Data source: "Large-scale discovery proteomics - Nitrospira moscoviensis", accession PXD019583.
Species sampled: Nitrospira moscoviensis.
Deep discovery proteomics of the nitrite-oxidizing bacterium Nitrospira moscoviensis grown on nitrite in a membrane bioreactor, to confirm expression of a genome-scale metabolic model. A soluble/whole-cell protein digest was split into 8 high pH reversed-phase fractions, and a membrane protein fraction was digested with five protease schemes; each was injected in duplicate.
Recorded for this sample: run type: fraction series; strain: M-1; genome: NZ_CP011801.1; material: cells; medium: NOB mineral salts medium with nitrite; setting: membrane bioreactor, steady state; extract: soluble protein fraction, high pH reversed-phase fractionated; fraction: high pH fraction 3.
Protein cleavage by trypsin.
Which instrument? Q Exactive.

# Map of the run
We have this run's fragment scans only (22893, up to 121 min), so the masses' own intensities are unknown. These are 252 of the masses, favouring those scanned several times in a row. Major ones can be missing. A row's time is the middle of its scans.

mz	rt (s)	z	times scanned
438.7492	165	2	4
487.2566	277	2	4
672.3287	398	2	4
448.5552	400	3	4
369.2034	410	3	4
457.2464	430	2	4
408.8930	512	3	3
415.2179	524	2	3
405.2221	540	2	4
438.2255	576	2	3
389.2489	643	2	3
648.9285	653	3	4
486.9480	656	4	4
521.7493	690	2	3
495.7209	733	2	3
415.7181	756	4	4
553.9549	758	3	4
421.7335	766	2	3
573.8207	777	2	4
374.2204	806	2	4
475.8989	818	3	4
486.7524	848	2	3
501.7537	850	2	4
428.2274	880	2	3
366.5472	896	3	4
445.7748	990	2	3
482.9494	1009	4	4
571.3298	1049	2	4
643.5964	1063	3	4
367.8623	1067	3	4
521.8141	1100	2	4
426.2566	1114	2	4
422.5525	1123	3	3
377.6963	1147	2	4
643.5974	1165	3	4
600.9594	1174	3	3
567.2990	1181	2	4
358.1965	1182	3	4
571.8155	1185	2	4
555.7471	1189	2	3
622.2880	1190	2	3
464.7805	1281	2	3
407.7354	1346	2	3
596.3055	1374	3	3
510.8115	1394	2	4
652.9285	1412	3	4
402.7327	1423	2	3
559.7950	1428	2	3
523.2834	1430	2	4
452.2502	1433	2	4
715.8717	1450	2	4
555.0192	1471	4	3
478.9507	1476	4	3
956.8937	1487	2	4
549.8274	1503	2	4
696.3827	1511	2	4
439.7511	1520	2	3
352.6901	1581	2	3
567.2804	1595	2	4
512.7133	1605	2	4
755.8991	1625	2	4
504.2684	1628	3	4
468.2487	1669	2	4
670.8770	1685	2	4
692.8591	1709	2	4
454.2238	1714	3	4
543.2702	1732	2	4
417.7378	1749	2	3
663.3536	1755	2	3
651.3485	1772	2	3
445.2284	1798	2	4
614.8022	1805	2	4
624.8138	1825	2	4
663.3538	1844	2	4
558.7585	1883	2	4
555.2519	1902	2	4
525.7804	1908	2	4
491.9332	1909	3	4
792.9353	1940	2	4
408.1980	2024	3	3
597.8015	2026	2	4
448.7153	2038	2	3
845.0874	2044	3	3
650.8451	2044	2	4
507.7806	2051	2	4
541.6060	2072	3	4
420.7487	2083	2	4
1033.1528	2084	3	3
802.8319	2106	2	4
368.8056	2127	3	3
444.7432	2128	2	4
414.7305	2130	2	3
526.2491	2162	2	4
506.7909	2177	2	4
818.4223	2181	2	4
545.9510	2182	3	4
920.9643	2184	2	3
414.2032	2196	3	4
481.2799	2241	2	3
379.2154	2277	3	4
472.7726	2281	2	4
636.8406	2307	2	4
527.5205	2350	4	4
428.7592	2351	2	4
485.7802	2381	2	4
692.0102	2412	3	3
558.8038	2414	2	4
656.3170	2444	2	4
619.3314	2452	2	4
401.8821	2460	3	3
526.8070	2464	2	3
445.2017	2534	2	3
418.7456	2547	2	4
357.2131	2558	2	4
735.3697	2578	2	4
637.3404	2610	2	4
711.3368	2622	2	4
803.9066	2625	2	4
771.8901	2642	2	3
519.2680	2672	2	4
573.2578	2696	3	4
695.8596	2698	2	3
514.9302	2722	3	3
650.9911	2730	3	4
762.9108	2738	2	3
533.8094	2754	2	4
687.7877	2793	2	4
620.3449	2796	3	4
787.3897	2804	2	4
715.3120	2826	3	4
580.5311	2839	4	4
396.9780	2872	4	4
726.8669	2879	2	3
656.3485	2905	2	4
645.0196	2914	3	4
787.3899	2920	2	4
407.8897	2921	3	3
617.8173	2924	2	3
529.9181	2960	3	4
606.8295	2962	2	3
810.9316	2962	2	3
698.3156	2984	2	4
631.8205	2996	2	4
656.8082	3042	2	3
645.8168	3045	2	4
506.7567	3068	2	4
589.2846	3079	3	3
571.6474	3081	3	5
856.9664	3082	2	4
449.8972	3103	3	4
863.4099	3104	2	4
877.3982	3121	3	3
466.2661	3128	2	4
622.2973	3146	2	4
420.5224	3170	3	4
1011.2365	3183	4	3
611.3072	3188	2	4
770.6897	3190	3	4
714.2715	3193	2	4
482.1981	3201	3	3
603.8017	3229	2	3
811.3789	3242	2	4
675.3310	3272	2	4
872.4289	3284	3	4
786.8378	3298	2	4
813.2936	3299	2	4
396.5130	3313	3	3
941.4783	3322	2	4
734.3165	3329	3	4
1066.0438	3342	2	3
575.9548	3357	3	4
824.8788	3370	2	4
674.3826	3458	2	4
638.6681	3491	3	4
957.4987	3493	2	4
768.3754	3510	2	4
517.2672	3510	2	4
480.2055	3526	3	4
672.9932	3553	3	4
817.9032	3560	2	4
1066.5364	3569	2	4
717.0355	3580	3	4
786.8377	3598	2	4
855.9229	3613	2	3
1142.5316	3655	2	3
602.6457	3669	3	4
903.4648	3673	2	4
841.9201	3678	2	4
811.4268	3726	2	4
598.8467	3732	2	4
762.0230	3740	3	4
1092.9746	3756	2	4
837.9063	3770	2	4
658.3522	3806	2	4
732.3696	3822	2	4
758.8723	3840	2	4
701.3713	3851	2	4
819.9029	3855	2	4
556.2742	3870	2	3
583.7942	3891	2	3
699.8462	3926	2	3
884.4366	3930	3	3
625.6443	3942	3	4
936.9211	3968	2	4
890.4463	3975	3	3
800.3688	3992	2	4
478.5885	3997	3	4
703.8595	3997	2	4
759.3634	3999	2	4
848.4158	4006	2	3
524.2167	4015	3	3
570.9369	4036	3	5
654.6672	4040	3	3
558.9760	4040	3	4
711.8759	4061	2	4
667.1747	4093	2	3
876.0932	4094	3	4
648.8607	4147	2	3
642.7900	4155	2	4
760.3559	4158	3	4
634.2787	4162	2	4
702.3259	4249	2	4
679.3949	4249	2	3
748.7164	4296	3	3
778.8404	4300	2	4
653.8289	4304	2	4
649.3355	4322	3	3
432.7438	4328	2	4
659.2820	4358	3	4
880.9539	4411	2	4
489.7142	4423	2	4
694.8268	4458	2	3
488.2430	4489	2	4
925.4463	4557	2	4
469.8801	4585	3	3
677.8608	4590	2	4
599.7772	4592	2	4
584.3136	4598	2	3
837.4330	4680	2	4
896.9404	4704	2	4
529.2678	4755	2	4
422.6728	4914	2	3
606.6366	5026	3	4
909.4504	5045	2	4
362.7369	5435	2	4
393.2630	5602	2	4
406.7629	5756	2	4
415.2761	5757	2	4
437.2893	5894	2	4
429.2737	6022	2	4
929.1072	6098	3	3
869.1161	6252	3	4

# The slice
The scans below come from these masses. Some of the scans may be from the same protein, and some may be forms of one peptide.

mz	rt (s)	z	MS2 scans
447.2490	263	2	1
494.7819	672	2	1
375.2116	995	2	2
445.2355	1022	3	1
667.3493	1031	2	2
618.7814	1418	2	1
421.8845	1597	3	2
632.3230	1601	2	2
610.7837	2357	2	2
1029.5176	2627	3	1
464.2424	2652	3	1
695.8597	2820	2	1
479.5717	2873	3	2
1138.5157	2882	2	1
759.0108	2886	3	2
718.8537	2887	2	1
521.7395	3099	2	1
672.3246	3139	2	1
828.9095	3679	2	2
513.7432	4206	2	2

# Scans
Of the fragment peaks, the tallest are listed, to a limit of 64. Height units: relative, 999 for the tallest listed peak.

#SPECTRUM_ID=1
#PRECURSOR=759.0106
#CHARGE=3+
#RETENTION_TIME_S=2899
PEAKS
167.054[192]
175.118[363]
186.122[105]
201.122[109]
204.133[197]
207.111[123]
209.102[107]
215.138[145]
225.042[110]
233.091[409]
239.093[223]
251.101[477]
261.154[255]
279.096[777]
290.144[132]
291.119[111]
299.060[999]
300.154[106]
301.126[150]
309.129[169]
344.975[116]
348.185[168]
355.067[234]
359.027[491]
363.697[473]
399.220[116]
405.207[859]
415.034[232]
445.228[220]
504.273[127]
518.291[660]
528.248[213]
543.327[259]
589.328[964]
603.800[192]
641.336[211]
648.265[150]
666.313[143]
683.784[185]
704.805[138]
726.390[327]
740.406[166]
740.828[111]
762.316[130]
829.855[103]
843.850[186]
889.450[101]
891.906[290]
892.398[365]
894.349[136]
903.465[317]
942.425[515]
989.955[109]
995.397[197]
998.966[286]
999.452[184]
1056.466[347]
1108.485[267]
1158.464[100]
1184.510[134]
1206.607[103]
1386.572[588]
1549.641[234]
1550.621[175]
Leading candidate: YDITGGRYEESDYHAIGSGGK
Match confidence: 0.99
Peak labels: 589.33 is y7 | 405.21 is y5 | 279.10 is b2 | 518.29 is y6 | 1386.57 is b12 | 942.43 is y18(2+) | 251.10 is a2 | 363.70 is y8(2+) | 726.39 is y8 | 891.91 is y17(2+) | 998.97 is y19(2+) | 261.15 is y3 | 1549.64 is b13 | 445.23 is y9(2+) | 204.13 is y2 | 843.85 is b14(2+) | 348.19 is y4 | 301.13 is int(YH) | 215.14 is int(IT) | 666.31 is y19(3+) | 1184.51 is b10 | 989.96 is y19-H2O(2+) | 209.10 is int(HA) | 186.12 is y2-H2O | 889.45 is y9

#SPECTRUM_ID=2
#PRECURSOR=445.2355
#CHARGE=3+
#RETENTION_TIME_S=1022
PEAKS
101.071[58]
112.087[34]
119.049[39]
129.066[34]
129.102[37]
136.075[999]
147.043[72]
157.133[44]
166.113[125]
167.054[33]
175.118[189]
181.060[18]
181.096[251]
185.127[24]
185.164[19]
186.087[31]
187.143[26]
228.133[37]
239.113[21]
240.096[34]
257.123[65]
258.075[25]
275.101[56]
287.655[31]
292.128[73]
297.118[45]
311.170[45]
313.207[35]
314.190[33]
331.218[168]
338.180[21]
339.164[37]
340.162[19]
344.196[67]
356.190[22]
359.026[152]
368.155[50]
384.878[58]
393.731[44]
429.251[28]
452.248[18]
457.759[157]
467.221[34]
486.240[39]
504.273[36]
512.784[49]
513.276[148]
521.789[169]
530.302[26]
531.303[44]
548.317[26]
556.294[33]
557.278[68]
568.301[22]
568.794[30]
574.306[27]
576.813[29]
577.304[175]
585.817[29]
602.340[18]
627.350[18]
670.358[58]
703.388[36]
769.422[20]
Leading candidate: YQQGAVIAGDRR
Match confidence: 0.99
Peak labels: 136.08 is Imm-Y | 175.12 is y1 | 577.30 is y11-NH3(2+) | 521.79 is y10(2+) | 331.22 is y2 | 457.76 is y9(2+) | 513.28 is y10-NH3(2+) | 166.11 is y2(2+) | 292.13 is b2 | 557.28 is y5-NH3 | 344.20 is y6(2+) | 257.12 is int(QQ) | 101.07 is Imm-Q | 670.36 is y6-NH3 | 275.10 is b2-NH3 | 512.78 is y10-H2O(2+) | 157.13 is int(IA-CO) | 393.73 is y7(2+) | 486.24 is y4-NH3 | 228.13 is int(GAV) | 313.21 is y2-H2O | 112.09 is Imm-R-NH3 | 129.07 is int(GA) | 314.19 is y2-NH3 | 556.29 is y5-H2O | 287.66 is y5(2+) | 186.09 is int(QG) | 585.82 is y11(2+) | 576.81 is y11-H2O(2+) | 429.25 is y8(2+) | 574.31 is y5 | 185.13 is int(IA) | 356.19 is int(QGAV) | 769.42 is y7-NH3

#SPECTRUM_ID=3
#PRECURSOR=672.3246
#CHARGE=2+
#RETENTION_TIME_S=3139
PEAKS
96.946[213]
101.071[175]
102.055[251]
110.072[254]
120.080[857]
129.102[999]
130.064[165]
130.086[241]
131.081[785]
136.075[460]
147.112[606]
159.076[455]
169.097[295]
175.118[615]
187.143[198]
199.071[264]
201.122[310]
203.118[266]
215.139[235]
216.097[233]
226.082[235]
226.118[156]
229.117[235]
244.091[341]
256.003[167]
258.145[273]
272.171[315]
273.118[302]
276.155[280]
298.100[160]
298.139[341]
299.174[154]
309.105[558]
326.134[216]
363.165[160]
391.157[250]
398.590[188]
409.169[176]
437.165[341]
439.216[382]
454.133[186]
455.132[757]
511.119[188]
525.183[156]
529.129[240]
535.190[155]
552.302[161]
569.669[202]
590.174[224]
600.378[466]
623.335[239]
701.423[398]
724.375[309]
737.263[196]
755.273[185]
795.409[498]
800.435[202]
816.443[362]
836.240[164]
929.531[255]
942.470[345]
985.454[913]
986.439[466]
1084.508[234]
Leading candidate: SANEFATALYEK
Match confidence: 0.99
Peak labels: 129.10 is y1-H2O | 120.08 is Imm-F | 131.08 is a2 | 147.11 is y1 | 795.41 is y7 | 136.08 is Imm-Y | 159.08 is b2 | 439.22 is y3 | 724.38 is y6 | 273.12 is b3 | 276.16 is y2 | 258.15 is y2-H2O | 102.06 is Imm-E | 391.16 is int(NEF) | 130.09 is y1-NH3 | 623.34 is y5 | 552.30 is y4

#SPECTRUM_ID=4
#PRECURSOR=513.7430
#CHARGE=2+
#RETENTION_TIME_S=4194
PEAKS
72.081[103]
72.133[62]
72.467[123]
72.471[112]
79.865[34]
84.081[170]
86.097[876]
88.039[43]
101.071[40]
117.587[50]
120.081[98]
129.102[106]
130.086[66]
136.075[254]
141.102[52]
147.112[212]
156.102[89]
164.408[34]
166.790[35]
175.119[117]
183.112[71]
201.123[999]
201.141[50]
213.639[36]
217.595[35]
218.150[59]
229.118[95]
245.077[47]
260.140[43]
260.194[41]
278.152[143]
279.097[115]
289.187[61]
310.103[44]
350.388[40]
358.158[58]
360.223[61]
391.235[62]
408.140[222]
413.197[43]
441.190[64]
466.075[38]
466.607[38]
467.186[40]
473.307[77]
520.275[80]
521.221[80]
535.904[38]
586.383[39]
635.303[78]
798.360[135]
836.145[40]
Leading candidate: DIYDELMK
Match confidence: 0.99
Peak labels: 201.12 is a2 | 86.10 is Imm-L/I | 136.08 is Imm-Y | 408.14 is int(YDE) | 147.11 is y1 | 84.08 is Imm-K-NH3 | 278.15 is y2 | 798.36 is y6 | 279.10 is int(YD) | 129.10 is y1-H2O | 229.12 is b2 | 521.22 is int(IYDE) | 520.28 is y4 | 635.30 is y5 | 130.09 is y1-NH3 | 391.24 is y3 | 358.16 is int(DEL) | 245.08 is int(DE) | 260.14 is y2-H2O | 88.04 is a1

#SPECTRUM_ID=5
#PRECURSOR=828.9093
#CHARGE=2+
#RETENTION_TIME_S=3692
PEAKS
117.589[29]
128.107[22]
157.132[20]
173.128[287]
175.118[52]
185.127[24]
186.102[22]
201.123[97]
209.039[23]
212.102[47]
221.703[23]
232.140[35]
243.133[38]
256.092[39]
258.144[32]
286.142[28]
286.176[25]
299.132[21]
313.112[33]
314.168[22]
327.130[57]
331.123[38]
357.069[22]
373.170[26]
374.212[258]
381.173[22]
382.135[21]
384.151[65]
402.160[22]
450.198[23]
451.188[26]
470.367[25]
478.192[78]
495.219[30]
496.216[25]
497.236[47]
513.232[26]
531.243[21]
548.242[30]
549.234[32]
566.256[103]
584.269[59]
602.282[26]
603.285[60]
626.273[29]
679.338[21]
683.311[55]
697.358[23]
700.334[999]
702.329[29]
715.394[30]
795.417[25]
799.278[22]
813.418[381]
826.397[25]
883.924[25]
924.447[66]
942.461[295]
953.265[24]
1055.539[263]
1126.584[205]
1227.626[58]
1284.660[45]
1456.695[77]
Leading candidate: SIGDGTALELPGGDAAGR
Match confidence: 0.99
Peak labels: 700.33 is y8 | 813.42 is y9 | 942.46 is y10 | 173.13 is a2 | 1055.54 is y11 | 374.21 is y4 | 1126.58 is y12 | 201.12 is b2 | 1456.70 is y16 | 924.45 is y10-H2O | 603.29 is y7 | 584.27 is b7-H2O | 1227.63 is y13 | 327.13 is int(PGGD) | 683.31 is y8-NH3 | 175.12 is y1 | 212.10 is int(PGG) | 1284.66 is y14 | 243.13 is int(LE) | 331.12 is int(GDGT) | 232.14 is y2 | 258.14 is b3 | 602.28 is b7 | 513.23 is b6-H2O | 373.17 is b4 | 795.42 is y9-H2O | 286.18 is int(TAL) | 826.40 is b9-H2O | 185.13 is int(AL) | 314.17 is int(ALE) | 531.24 is b6 | 157.13 is int(AL-CO)

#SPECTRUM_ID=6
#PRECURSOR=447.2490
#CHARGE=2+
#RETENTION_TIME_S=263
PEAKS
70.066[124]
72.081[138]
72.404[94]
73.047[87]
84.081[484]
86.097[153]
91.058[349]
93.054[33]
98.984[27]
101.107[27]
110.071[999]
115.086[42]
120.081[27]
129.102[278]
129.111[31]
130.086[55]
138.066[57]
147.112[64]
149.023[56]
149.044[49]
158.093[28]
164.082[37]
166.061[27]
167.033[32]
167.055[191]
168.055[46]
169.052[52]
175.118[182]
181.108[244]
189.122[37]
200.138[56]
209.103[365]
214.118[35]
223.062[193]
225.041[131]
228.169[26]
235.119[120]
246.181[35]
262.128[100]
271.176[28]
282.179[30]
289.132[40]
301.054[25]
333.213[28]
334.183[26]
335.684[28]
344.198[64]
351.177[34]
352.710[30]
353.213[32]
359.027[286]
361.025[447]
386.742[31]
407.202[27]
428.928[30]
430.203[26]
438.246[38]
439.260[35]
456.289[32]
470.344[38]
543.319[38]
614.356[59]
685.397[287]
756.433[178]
Leading candidate: HAAASPALR
Match confidence: 0.99
Peak labels: 110.07 is Imm-H | 209.10 is b2 | 685.40 is y7 | 181.11 is a2 | 175.12 is y1 | 756.43 is y8 | 86.10 is Imm-L/I | 70.07 is Imm-P | 262.13 is b3-H2O | 614.36 is y6 | 438.25 is parent-H2O(2+) | 543.32 is y5 | 439.26 is y4-NH3 | 214.12 is int(AAA) | 351.18 is b4 | 456.29 is y4 | 129.11 is Imm-R | 282.18 is int(PAL) | 271.18 is y2-NH3 | 158.09 is y1-NH3

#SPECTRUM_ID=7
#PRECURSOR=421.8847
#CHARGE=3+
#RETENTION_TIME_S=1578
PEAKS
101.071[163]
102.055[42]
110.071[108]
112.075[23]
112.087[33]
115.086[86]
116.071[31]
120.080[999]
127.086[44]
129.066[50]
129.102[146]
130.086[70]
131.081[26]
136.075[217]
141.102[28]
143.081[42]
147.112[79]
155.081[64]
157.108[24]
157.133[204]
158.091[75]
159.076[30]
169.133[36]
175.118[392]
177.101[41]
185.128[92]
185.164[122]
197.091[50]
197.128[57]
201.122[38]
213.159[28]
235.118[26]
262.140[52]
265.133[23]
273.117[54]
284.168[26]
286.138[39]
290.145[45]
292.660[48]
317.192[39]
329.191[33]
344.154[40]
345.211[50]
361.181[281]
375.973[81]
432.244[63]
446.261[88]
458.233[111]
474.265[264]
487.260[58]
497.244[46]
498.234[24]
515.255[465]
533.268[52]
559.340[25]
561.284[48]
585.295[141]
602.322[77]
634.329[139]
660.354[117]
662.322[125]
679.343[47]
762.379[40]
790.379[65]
Leading candidate: RATEGFQIADR
Match confidence: 0.99
Peak labels: 120.08 is Imm-F | 515.26 is b5 | 175.12 is y1 | 361.18 is y3 | 474.27 is y4 | 157.13 is int(IA-CO) | 101.07 is Imm-Q | 585.30 is y5-NH3 | 634.33 is a6 | 662.32 is b6 | 458.23 is b4 | 185.13 is int(IA) | 602.32 is y5 | 158.09 is y1-NH3 | 790.38 is b7 | 487.26 is a5 | 273.12 is y2-NH3 | 292.66 is y5-H2O(2+) | 497.24 is b5-H2O | 290.15 is y2 | 102.06 is Imm-E | 344.15 is y3-NH3 | 329.19 is b3 | 112.09 is Imm-R-NH3 | 157.11 is y1-H2O

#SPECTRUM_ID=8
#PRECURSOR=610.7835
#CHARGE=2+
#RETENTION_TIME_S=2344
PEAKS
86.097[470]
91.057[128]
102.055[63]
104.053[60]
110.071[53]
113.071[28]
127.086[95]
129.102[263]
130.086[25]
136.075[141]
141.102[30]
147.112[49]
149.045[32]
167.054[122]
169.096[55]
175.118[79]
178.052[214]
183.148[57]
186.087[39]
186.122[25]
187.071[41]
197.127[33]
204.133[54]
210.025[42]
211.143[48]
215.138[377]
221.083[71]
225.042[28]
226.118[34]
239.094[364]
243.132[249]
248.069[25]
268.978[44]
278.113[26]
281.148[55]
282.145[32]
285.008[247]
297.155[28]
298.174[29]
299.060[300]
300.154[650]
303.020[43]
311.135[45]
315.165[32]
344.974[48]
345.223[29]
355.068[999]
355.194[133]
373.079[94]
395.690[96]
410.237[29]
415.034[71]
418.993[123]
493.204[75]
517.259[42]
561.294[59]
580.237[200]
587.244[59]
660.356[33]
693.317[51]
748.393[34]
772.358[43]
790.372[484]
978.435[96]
Leading candidate: LEGMPLSC(cam)EGK
Match confidence: 0.99
Peak labels: 300.15 is b3 | 790.37 is y7 | 86.10 is Imm-L/I | 215.14 is a2 | 129.10 is y1-H2O | 243.13 is b2 | 580.24 is y5 | 978.44 is y9 | 395.69 is y7(2+) | 493.20 is y4 | 102.06 is Imm-E | 104.05 is Imm-M | 587.24 is int(PLSC(cam)E) | 204.13 is y2 | 693.32 is y6 | 147.11 is y1 | 772.36 is y7-H2O | 282.15 is b3-H2O | 315.17 is y3-H2O | 298.17 is int(PLS) | 130.09 is y1-NH3 | 186.12 is y2-H2O

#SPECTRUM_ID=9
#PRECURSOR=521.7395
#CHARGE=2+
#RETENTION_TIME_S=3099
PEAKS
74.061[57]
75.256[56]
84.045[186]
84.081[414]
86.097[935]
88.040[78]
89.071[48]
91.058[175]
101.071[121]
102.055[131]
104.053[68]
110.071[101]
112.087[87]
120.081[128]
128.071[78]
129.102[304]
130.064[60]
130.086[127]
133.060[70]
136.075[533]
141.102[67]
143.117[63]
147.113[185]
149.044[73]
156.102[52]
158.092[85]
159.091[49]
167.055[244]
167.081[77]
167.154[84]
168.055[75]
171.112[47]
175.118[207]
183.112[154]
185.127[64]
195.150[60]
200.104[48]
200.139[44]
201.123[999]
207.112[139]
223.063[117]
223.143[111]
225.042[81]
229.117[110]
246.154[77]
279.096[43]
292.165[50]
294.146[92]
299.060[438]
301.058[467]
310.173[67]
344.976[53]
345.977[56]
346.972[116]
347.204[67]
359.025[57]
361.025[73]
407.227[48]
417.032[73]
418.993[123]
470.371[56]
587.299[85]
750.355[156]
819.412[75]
Compared with scan 4, this peptide measures about 15.99 Da heavier. The peaks in common include that scan's b2 and y1. Moved by the same mass: that scan's y2 to 294.15, y3 to 407.23.
Leading candidate: DIYDELM(ox)K
Match confidence: 0.95
Peak labels: 201.12 is a2 | 86.10 is Imm-L/I | 136.08 is Imm-Y | 84.08 is Imm-K-NH3 | 129.10 is y1-H2O | 84.05 is Imm-E-H2O | 147.11 is y1 | 102.06 is Imm-E | 130.09 is y1-NH3 | 229.12 is b2 | 294.15 is y2 | 88.04 is a1 | 104.05 is Imm-M | 407.23 is y3

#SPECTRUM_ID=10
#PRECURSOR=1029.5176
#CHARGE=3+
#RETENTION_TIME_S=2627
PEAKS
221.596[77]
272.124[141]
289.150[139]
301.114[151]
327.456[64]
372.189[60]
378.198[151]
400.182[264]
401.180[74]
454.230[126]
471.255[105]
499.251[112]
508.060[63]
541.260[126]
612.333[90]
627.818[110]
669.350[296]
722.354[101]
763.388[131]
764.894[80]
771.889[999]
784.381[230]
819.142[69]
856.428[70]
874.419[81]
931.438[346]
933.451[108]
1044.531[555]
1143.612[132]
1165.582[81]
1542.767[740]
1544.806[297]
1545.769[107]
Leading candidate: unknown

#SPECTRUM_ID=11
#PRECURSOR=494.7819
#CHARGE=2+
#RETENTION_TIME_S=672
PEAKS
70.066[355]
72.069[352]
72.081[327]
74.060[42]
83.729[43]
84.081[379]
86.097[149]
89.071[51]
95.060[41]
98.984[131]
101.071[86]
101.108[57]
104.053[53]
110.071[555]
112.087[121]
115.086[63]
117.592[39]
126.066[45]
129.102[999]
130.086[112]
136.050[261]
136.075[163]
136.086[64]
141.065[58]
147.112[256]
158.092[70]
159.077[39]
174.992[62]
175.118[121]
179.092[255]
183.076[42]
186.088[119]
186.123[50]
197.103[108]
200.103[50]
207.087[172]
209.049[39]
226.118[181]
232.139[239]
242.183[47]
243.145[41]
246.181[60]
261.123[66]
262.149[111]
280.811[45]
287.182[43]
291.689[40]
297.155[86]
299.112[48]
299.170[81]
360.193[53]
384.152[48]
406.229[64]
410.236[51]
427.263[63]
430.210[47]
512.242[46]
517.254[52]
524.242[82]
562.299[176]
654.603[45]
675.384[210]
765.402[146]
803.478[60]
Leading candidate: ANKLGQMVK
Match confidence: 0.99
Peak labels: 129.10 is y1-H2O | 84.08 is Imm-K-NH3 | 72.08 is Imm-V | 147.11 is y1 | 675.38 is y6 | 562.30 is y5 | 86.10 is Imm-L/I | 186.09 is b2 | 130.09 is y1-NH3 | 297.16 is b3-NH3 | 101.07 is Imm-Q | 299.17 is int(LGQ) | 158.09 is a2 | 427.26 is b4 | 803.48 is y7 | 246.18 is y2 | 101.11 is Imm-K | 104.05 is Imm-M | 360.19 is y3-NH3 | 410.24 is b4-NH3 | 430.21 is int(LGQM)

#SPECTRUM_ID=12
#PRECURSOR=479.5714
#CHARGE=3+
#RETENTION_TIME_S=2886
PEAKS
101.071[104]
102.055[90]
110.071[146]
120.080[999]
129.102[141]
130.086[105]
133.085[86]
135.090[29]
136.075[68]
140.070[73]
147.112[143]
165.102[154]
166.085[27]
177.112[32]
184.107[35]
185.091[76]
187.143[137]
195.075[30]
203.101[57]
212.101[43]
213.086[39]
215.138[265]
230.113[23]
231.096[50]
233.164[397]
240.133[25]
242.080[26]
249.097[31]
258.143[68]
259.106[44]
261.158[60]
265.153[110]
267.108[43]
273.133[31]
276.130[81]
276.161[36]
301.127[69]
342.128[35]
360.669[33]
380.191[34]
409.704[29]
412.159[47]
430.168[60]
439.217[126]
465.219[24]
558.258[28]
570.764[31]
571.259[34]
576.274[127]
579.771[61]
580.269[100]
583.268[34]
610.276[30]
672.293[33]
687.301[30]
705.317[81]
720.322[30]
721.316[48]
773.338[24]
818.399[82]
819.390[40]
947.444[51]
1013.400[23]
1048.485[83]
Leading candidate: LFQTELEHYEK
Match confidence: 0.99
Peak labels: 120.08 is Imm-F | 233.16 is a2 | 110.07 is Imm-H | 147.11 is y1 | 129.10 is y1-H2O | 576.27 is y4 | 439.22 is y3 | 130.09 is y1-NH3 | 101.07 is Imm-Q | 580.27 is y9-NH3(2+) | 102.06 is Imm-E | 1048.49 is y8 | 818.40 is y6 | 705.32 is y5 | 301.13 is int(HY) | 136.08 is Imm-Y | 258.14 is y2-H2O | 579.77 is y9-H2O(2+) | 261.16 is b2 | 430.17 is int(EHY) | 203.10 is int(TE-CO) | 947.44 is y7 | 231.10 is int(TE) | 412.16 is int(EHY-H2O) | 267.11 is int(EH) | 212.10 is int(QT-H2O) | 213.09 is int(TE-H2O) | 380.19 is int(LEH) | 273.13 is int(HY-CO) | 249.10 is int(EH-H2O) | 687.30 is y5-H2O | 409.70 is y6(2+) | 558.26 is y4-H2O | 465.22 is y7-H2O(2+) | 230.11 is int(QT)

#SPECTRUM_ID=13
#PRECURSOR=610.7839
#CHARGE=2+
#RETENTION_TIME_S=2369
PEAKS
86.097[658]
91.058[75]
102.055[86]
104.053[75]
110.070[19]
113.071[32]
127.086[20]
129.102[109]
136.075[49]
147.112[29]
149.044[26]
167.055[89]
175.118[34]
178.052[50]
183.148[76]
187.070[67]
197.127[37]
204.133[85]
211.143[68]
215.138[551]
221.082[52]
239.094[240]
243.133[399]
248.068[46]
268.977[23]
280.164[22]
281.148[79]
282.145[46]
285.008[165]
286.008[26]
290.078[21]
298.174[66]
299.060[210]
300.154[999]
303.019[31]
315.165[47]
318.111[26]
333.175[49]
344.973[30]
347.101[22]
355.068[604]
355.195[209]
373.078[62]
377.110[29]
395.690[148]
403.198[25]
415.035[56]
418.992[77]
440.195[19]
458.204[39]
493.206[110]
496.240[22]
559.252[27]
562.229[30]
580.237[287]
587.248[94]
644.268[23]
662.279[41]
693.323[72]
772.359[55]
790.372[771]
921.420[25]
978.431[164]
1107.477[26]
The same precursor as scan 8 and at about the same time. The peaks in common include scan 8's y1, y2, y4, y5, y6, y7, y7(2+) and y9.
Leading candidate: LEGMPLSC(cam)EGK
Match confidence: 0.99
Peak labels: 300.15 is b3 | 790.37 is y7 | 86.10 is Imm-L/I | 215.14 is a2 | 243.13 is b2 | 580.24 is y5 | 978.43 is y9 | 395.69 is y7(2+) | 493.21 is y4 | 129.10 is y1-H2O | 587.25 is int(PLSC(cam)E) | 102.06 is Imm-E | 204.13 is y2 | 183.15 is int(PL-CO) | 104.05 is Imm-M | 693.32 is y6 | 211.14 is int(PL) | 187.07 is int(EG) | 298.17 is int(PLS) | 772.36 is y7-H2O | 333.18 is y3 | 315.17 is y3-H2O | 282.15 is b3-H2O | 248.07 is int(SC(cam)) | 458.20 is int(PLSC(cam)) | 562.23 is y5-H2O | 377.11 is int(SC(cam)E) | 147.11 is y1 | 1107.48 is y10 | 318.11 is int(EGM) | 921.42 is y8 | 644.27 is int(PLSC(cam)EG) | 280.16 is int(PLS-H2O) | 347.10 is int(C(cam)EG) | 290.08 is int(C(cam)E)

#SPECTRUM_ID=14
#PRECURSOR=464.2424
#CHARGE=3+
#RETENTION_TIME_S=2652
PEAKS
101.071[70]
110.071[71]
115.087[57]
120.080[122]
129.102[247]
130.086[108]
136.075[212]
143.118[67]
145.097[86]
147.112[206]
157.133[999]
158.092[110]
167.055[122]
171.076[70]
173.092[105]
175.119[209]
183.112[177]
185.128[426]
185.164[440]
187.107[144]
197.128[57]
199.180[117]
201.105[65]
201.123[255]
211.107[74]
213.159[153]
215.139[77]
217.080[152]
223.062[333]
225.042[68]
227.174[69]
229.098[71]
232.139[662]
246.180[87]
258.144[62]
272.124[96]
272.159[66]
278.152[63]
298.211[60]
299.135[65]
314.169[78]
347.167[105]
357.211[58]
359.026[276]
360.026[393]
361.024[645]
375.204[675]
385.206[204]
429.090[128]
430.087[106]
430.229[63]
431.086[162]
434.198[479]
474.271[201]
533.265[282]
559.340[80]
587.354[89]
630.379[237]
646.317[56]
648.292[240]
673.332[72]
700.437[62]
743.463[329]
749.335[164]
Leading candidate: LVTASGITDVSDGR
Match confidence: 0.99
Peak labels: 232.14 is y2 | 434.20 is y4 | 185.16 is a2 | 533.27 is y5 | 648.29 is y6 | 175.12 is y1 | 749.34 is y7 | 213.16 is b2 | 158.09 is y1-NH3 | 347.17 is y3 | 272.16 is int(VTA) | 258.14 is int(SGI)
Further peaks fit a co-eluting peptide: AILAAEIVK [z=2] - 147.11 is y1 | 185.13 is b2 | 246.18 is y2 | 298.21 is b3 | 559.34 is y5 | 630.38 is y6 | 743.46 is y7

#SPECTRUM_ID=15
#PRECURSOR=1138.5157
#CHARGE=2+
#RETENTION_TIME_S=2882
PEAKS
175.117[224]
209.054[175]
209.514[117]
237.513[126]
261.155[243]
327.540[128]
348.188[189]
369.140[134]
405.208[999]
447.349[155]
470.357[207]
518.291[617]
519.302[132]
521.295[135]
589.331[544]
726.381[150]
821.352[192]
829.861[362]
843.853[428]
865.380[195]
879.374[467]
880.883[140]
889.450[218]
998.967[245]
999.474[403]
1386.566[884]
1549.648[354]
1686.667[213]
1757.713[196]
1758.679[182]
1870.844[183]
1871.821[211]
Leading candidate: YDITGGRYEESDYHAIGSGGK picked at isotope +1
Match confidence: 0.90
Peak labels: 405.21 is y5 | 1386.57 is b12 | 518.29 is y6 | 589.33 is y7 | 879.37 is b15(2+) | 843.85 is b14(2+) | 999.47 is y19(2+) iso1 | 1549.65 is b13 | 998.97 is y19(2+) | 261.16 is y3 | 889.45 is y9 | 1757.71 is b15 | 348.19 is y4 | 1870.84 is b16 | 726.38 is y8

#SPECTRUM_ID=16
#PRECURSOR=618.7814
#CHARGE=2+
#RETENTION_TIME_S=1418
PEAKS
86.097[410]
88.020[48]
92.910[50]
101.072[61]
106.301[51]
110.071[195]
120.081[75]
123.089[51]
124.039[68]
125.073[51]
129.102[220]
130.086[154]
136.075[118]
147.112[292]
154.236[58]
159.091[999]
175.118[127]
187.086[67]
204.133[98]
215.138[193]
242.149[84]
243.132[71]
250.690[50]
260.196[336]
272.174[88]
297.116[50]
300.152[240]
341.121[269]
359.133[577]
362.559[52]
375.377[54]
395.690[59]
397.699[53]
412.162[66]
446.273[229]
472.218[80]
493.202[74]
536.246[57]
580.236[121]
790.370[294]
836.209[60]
Against scan 13, this peptide measures about 15.99 Da heavier. Recurring here: that scan's b2, b3, y1, y2, y4, y5, y7 and y7(2+).
Leading candidate: LEGM(ox)PLSC(cam)EGK
Match confidence: 0.99
Peak labels: 86.10 is Imm-L/I | 790.37 is y7 | 147.11 is y1 | 300.15 is b3 | 129.10 is y1-H2O | 215.14 is a2 | 130.09 is y1-NH3 | 580.24 is y5 | 204.13 is y2 | 493.20 is y4 | 243.13 is b2 | 395.69 is y7(2+)

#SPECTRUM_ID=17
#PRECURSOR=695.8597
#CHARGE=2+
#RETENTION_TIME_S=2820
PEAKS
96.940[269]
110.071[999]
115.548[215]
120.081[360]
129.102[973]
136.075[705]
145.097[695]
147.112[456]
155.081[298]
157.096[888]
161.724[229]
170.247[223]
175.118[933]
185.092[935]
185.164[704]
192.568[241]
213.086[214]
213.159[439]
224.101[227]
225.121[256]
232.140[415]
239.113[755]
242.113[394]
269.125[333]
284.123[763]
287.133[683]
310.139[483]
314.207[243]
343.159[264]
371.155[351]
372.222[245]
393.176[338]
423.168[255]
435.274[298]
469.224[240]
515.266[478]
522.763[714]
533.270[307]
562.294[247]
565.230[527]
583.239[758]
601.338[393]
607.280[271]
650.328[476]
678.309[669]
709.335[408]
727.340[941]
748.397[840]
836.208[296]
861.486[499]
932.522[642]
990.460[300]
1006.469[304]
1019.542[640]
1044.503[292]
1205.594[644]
The same neutral mass as scan 14, in a different charge state, but 3 min later. Recurring here: scan 14's b2, y1, y2 and y5.
Leading candidate: LVTASGITDVSDGR
Match confidence: 0.90
Peak labels: 175.12 is y1 | 185.16 is a2 | 213.16 is b2 | 232.14 is y2 | 533.27 is y5 | 1006.47 is y10 | 314.21 is b3
Further peaks fit a co-eluting peptide: SPGESALFIQQGR [z=2] - 185.09 is b2 | 242.11 is b3 | 371.16 is b4 | 601.34 is y5 | 861.49 is y7 | 932.52 is y8

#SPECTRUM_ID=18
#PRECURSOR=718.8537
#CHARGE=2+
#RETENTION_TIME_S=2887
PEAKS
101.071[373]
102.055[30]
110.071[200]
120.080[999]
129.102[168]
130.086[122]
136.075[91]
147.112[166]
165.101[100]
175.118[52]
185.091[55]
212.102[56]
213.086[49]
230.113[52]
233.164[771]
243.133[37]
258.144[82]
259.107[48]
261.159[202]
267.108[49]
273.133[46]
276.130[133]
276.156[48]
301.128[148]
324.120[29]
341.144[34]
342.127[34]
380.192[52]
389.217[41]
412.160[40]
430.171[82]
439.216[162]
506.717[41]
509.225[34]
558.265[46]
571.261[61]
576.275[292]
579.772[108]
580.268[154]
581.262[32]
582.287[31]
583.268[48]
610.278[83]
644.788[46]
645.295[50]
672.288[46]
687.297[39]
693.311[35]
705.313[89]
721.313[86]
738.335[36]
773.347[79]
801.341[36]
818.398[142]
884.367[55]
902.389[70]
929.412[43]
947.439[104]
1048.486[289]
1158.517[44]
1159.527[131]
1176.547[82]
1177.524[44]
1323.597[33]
The same neutral mass as scan 12, in a different charge state and at about the same time. Recurring here: that scan's b2, y1, y3, y4, y5, y6, y7 and y8.
Leading candidate: LFQTELEHYEK
Match confidence: 0.99
Peak labels: 120.08 is Imm-F | 233.16 is a2 | 101.07 is Imm-Q | 576.28 is y4 | 1048.49 is y8 | 261.16 is b2 | 110.07 is Imm-H | 129.10 is y1-H2O | 147.11 is y1 | 439.22 is y3 | 580.27 is y9-NH3(2+) | 301.13 is int(HY) | 818.40 is y6 | 276.13 is int(FQ) | 1159.53 is y9-NH3 | 130.09 is y1-NH3 | 579.77 is y9-H2O(2+) | 947.44 is y7 | 136.08 is Imm-Y | 705.31 is y5 | 1176.55 is y9 | 258.14 is y2-H2O | 430.17 is int(EHY) | 212.10 is int(QT-H2O) | 230.11 is int(QT) | 380.19 is int(LEH) | 267.11 is int(EH) | 276.16 is y2 | 558.27 is y4-H2O | 273.13 is int(HY-CO) | 389.22 is b3 | 412.16 is int(EHY-H2O) | 687.30 is y5-H2O | 243.13 is int(EL) | 1323.60 is y10 | 102.06 is Imm-E

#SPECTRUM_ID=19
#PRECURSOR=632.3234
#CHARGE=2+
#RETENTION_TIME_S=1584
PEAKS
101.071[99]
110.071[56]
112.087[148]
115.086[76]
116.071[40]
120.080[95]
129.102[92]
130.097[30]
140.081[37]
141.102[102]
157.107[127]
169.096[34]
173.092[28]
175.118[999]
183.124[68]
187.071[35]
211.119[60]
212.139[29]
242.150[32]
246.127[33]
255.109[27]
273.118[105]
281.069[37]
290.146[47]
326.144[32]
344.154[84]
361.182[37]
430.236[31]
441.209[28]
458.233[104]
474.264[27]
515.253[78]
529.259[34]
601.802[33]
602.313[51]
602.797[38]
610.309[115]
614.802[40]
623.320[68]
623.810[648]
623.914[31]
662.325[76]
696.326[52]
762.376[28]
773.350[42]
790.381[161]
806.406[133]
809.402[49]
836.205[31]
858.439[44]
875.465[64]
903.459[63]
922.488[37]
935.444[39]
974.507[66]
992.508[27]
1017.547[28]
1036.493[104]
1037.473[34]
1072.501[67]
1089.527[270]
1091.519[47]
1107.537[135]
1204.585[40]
The same neutral mass as scan 7, in a different charge state and at about the same time. Recurring here: scan 7's b5, b6, b7, y1, y2, y3, y4 and y5.
Leading candidate: RATEGFQIADR
Match confidence: 0.99
Peak labels: 175.12 is y1 | 623.81 is parent-NH3(2+) | 1089.53 is b10 | 790.38 is b7 | 112.09 is Imm-R-NH3 | 1107.54 is y10 | 806.41 is y7 | 157.11 is y1-H2O | 273.12 is y2-NH3 | 458.23 is b4 | 1036.49 is y9 | 101.07 is Imm-Q | 120.08 is Imm-F | 344.15 is y3-NH3 | 515.25 is b5 | 662.33 is b6 | 623.32 is parent-H2O(2+) | 1072.50 is b10-NH3 | 974.51 is b9 | 875.47 is a8 | 903.46 is b8 | 211.12 is b2-NH3 | 602.31 is y5 | 290.15 is y2 | 773.35 is b7-NH3 | 935.44 is y8 | 361.18 is y3 | 187.07 is int(EG) | 242.15 is int(QI) | 430.24 is a4 | 173.09 is int(AT) | 441.21 is b4-NH3 | 474.26 is y4

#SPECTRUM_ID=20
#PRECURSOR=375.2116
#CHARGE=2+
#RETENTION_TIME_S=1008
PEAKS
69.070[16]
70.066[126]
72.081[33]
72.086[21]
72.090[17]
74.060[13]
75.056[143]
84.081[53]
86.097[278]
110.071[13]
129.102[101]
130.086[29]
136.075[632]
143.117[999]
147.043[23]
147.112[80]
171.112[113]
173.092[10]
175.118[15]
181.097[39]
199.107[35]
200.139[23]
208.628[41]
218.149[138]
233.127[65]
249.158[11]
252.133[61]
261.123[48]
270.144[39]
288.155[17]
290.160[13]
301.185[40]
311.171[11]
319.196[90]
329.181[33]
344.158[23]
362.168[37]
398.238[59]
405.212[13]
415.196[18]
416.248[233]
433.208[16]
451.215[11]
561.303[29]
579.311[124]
Leading candidate: GIYPTAK
Match confidence: 0.99
Peak labels: 143.12 is a2 | 136.08 is Imm-Y | 86.10 is Imm-L/I | 416.25 is y4 | 218.15 is y2 | 70.07 is Imm-P | 579.31 is y5 | 171.11 is b2 | 129.10 is y1-H2O | 319.20 is y3 | 147.11 is y1 | 233.13 is int(YP-CO) | 252.13 is int(PTA-H2O) | 398.24 is y4-H2O | 84.08 is Imm-K-NH3 | 261.12 is int(YP) | 208.63 is y4(2+) | 301.19 is y3-H2O | 181.10 is int(PT-H2O) | 270.14 is int(PTA) | 362.17 is int(YPT) | 199.11 is int(PT) | 130.09 is y1-NH3 | 561.30 is y5-H2O | 200.14 is y2-H2O | 344.16 is int(YPT-H2O) | 433.21 is int(YPTA) | 290.16 is y5(2+) | 74.06 is Imm-T | 173.09 is int(TA)

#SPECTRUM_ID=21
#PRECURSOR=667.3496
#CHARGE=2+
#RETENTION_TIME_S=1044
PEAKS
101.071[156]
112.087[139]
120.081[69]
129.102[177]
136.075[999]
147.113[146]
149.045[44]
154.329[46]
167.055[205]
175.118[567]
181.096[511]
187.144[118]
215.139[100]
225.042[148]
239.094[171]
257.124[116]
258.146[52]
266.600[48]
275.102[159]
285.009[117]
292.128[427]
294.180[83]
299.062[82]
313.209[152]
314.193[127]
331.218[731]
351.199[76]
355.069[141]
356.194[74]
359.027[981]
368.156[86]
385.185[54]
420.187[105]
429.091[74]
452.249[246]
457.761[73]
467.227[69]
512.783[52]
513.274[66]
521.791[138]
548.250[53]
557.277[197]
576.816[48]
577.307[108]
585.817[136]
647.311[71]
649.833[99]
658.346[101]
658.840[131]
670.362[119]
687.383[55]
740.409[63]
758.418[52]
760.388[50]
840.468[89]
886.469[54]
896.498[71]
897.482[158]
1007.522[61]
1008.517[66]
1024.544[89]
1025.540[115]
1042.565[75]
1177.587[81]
Same neutral mass as scan 2, at another charge and at about the same time. Shared peaks include scan 2's b2, y1, y2, y9(2+), y10(2+) and y11(2+).
Leading candidate: YQQGAVIAGDRR
Match confidence: 0.99
Peak labels: 136.08 is Imm-Y | 331.22 is y2 | 175.12 is y1 | 292.13 is b2 | 557.28 is y5-NH3 | 275.10 is b2-NH3 | 897.48 is y9-NH3 | 101.07 is Imm-Q | 313.21 is y2-H2O | 112.09 is Imm-R-NH3 | 521.79 is y10(2+) | 585.82 is y11(2+) | 658.84 is parent-NH3(2+) | 314.19 is y2-NH3 | 670.36 is y6-NH3 | 257.12 is int(QQ) | 1025.54 is y10-NH3 | 577.31 is y11-NH3(2+) | 420.19 is b3 | 658.35 is parent-H2O(2+) | 840.47 is y8-NH3 | 1042.57 is y10 | 356.19 is int(QGAV) | 457.76 is y9(2+) | 896.50 is y9-H2O | 647.31 is b6 | 513.27 is y10-NH3(2+) | 687.38 is y6 | 548.25 is b5 | 512.78 is y10-H2O(2+) | 760.39 is b7 | 576.82 is y11-H2O(2+)

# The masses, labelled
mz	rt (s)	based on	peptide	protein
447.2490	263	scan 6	HAAASPALR	Uncharacterized protein (A0A0K2GGX9)
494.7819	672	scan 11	ANKLGQMVK	prcB
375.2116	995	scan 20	GIYPTAK	prcB
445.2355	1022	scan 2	YQQGAVIAGDRR	prcB
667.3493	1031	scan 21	YQQGAVIAGDRR	prcB
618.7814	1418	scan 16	LEGM(ox)PLSC(cam)EGK	prcB
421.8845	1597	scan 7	RATEGFQIADR	prcB
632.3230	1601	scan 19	RATEGFQIADR	prcB
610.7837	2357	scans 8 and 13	LEGMPLSC(cam)EGK	prcB
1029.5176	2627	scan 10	not assigned	-
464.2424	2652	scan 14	LVTASGITDVSDGR	prcB
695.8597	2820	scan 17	LVTASGITDVSDGR	prcB
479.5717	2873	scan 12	LFQTELEHYEK	prcB
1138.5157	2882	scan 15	YDITGGRYEESDYHAIGSGGK picked at isotope +1	prcB
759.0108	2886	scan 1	YDITGGRYEESDYHAIGSGGK	prcB
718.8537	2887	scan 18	LFQTELEHYEK	prcB
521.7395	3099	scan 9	DIYDELM(ox)K	prcB
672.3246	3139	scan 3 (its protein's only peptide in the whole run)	SANEFATALYEK	TPM domain-containing protein (A0A0K2GCW7) (rests on one peptide)
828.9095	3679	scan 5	SIGDGTALELPGGDAAGR	Uncharacterized protein (A0A0K2GGX9)
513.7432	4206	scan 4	DIYDELMK	prcB

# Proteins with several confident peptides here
- Scans 1, 2, 4, 7, 8, 9, 11, 12, 13, 14, 15, 16, 17, 18, 19, 20 and 21: 9 peptides of Proteasome subunit beta (prcB, A0A0K2GG69). These scans cover residues 62-83, 112-142, 173-193, 238-258 and 261-268 of its 275 residues.
- Scans 5 and 6: 2 peptides of Uncharacterized protein (NITMOv2_3826, A0A0K2GGX9). These scans cover residues 133-150 and 409-417 of its 458 residues.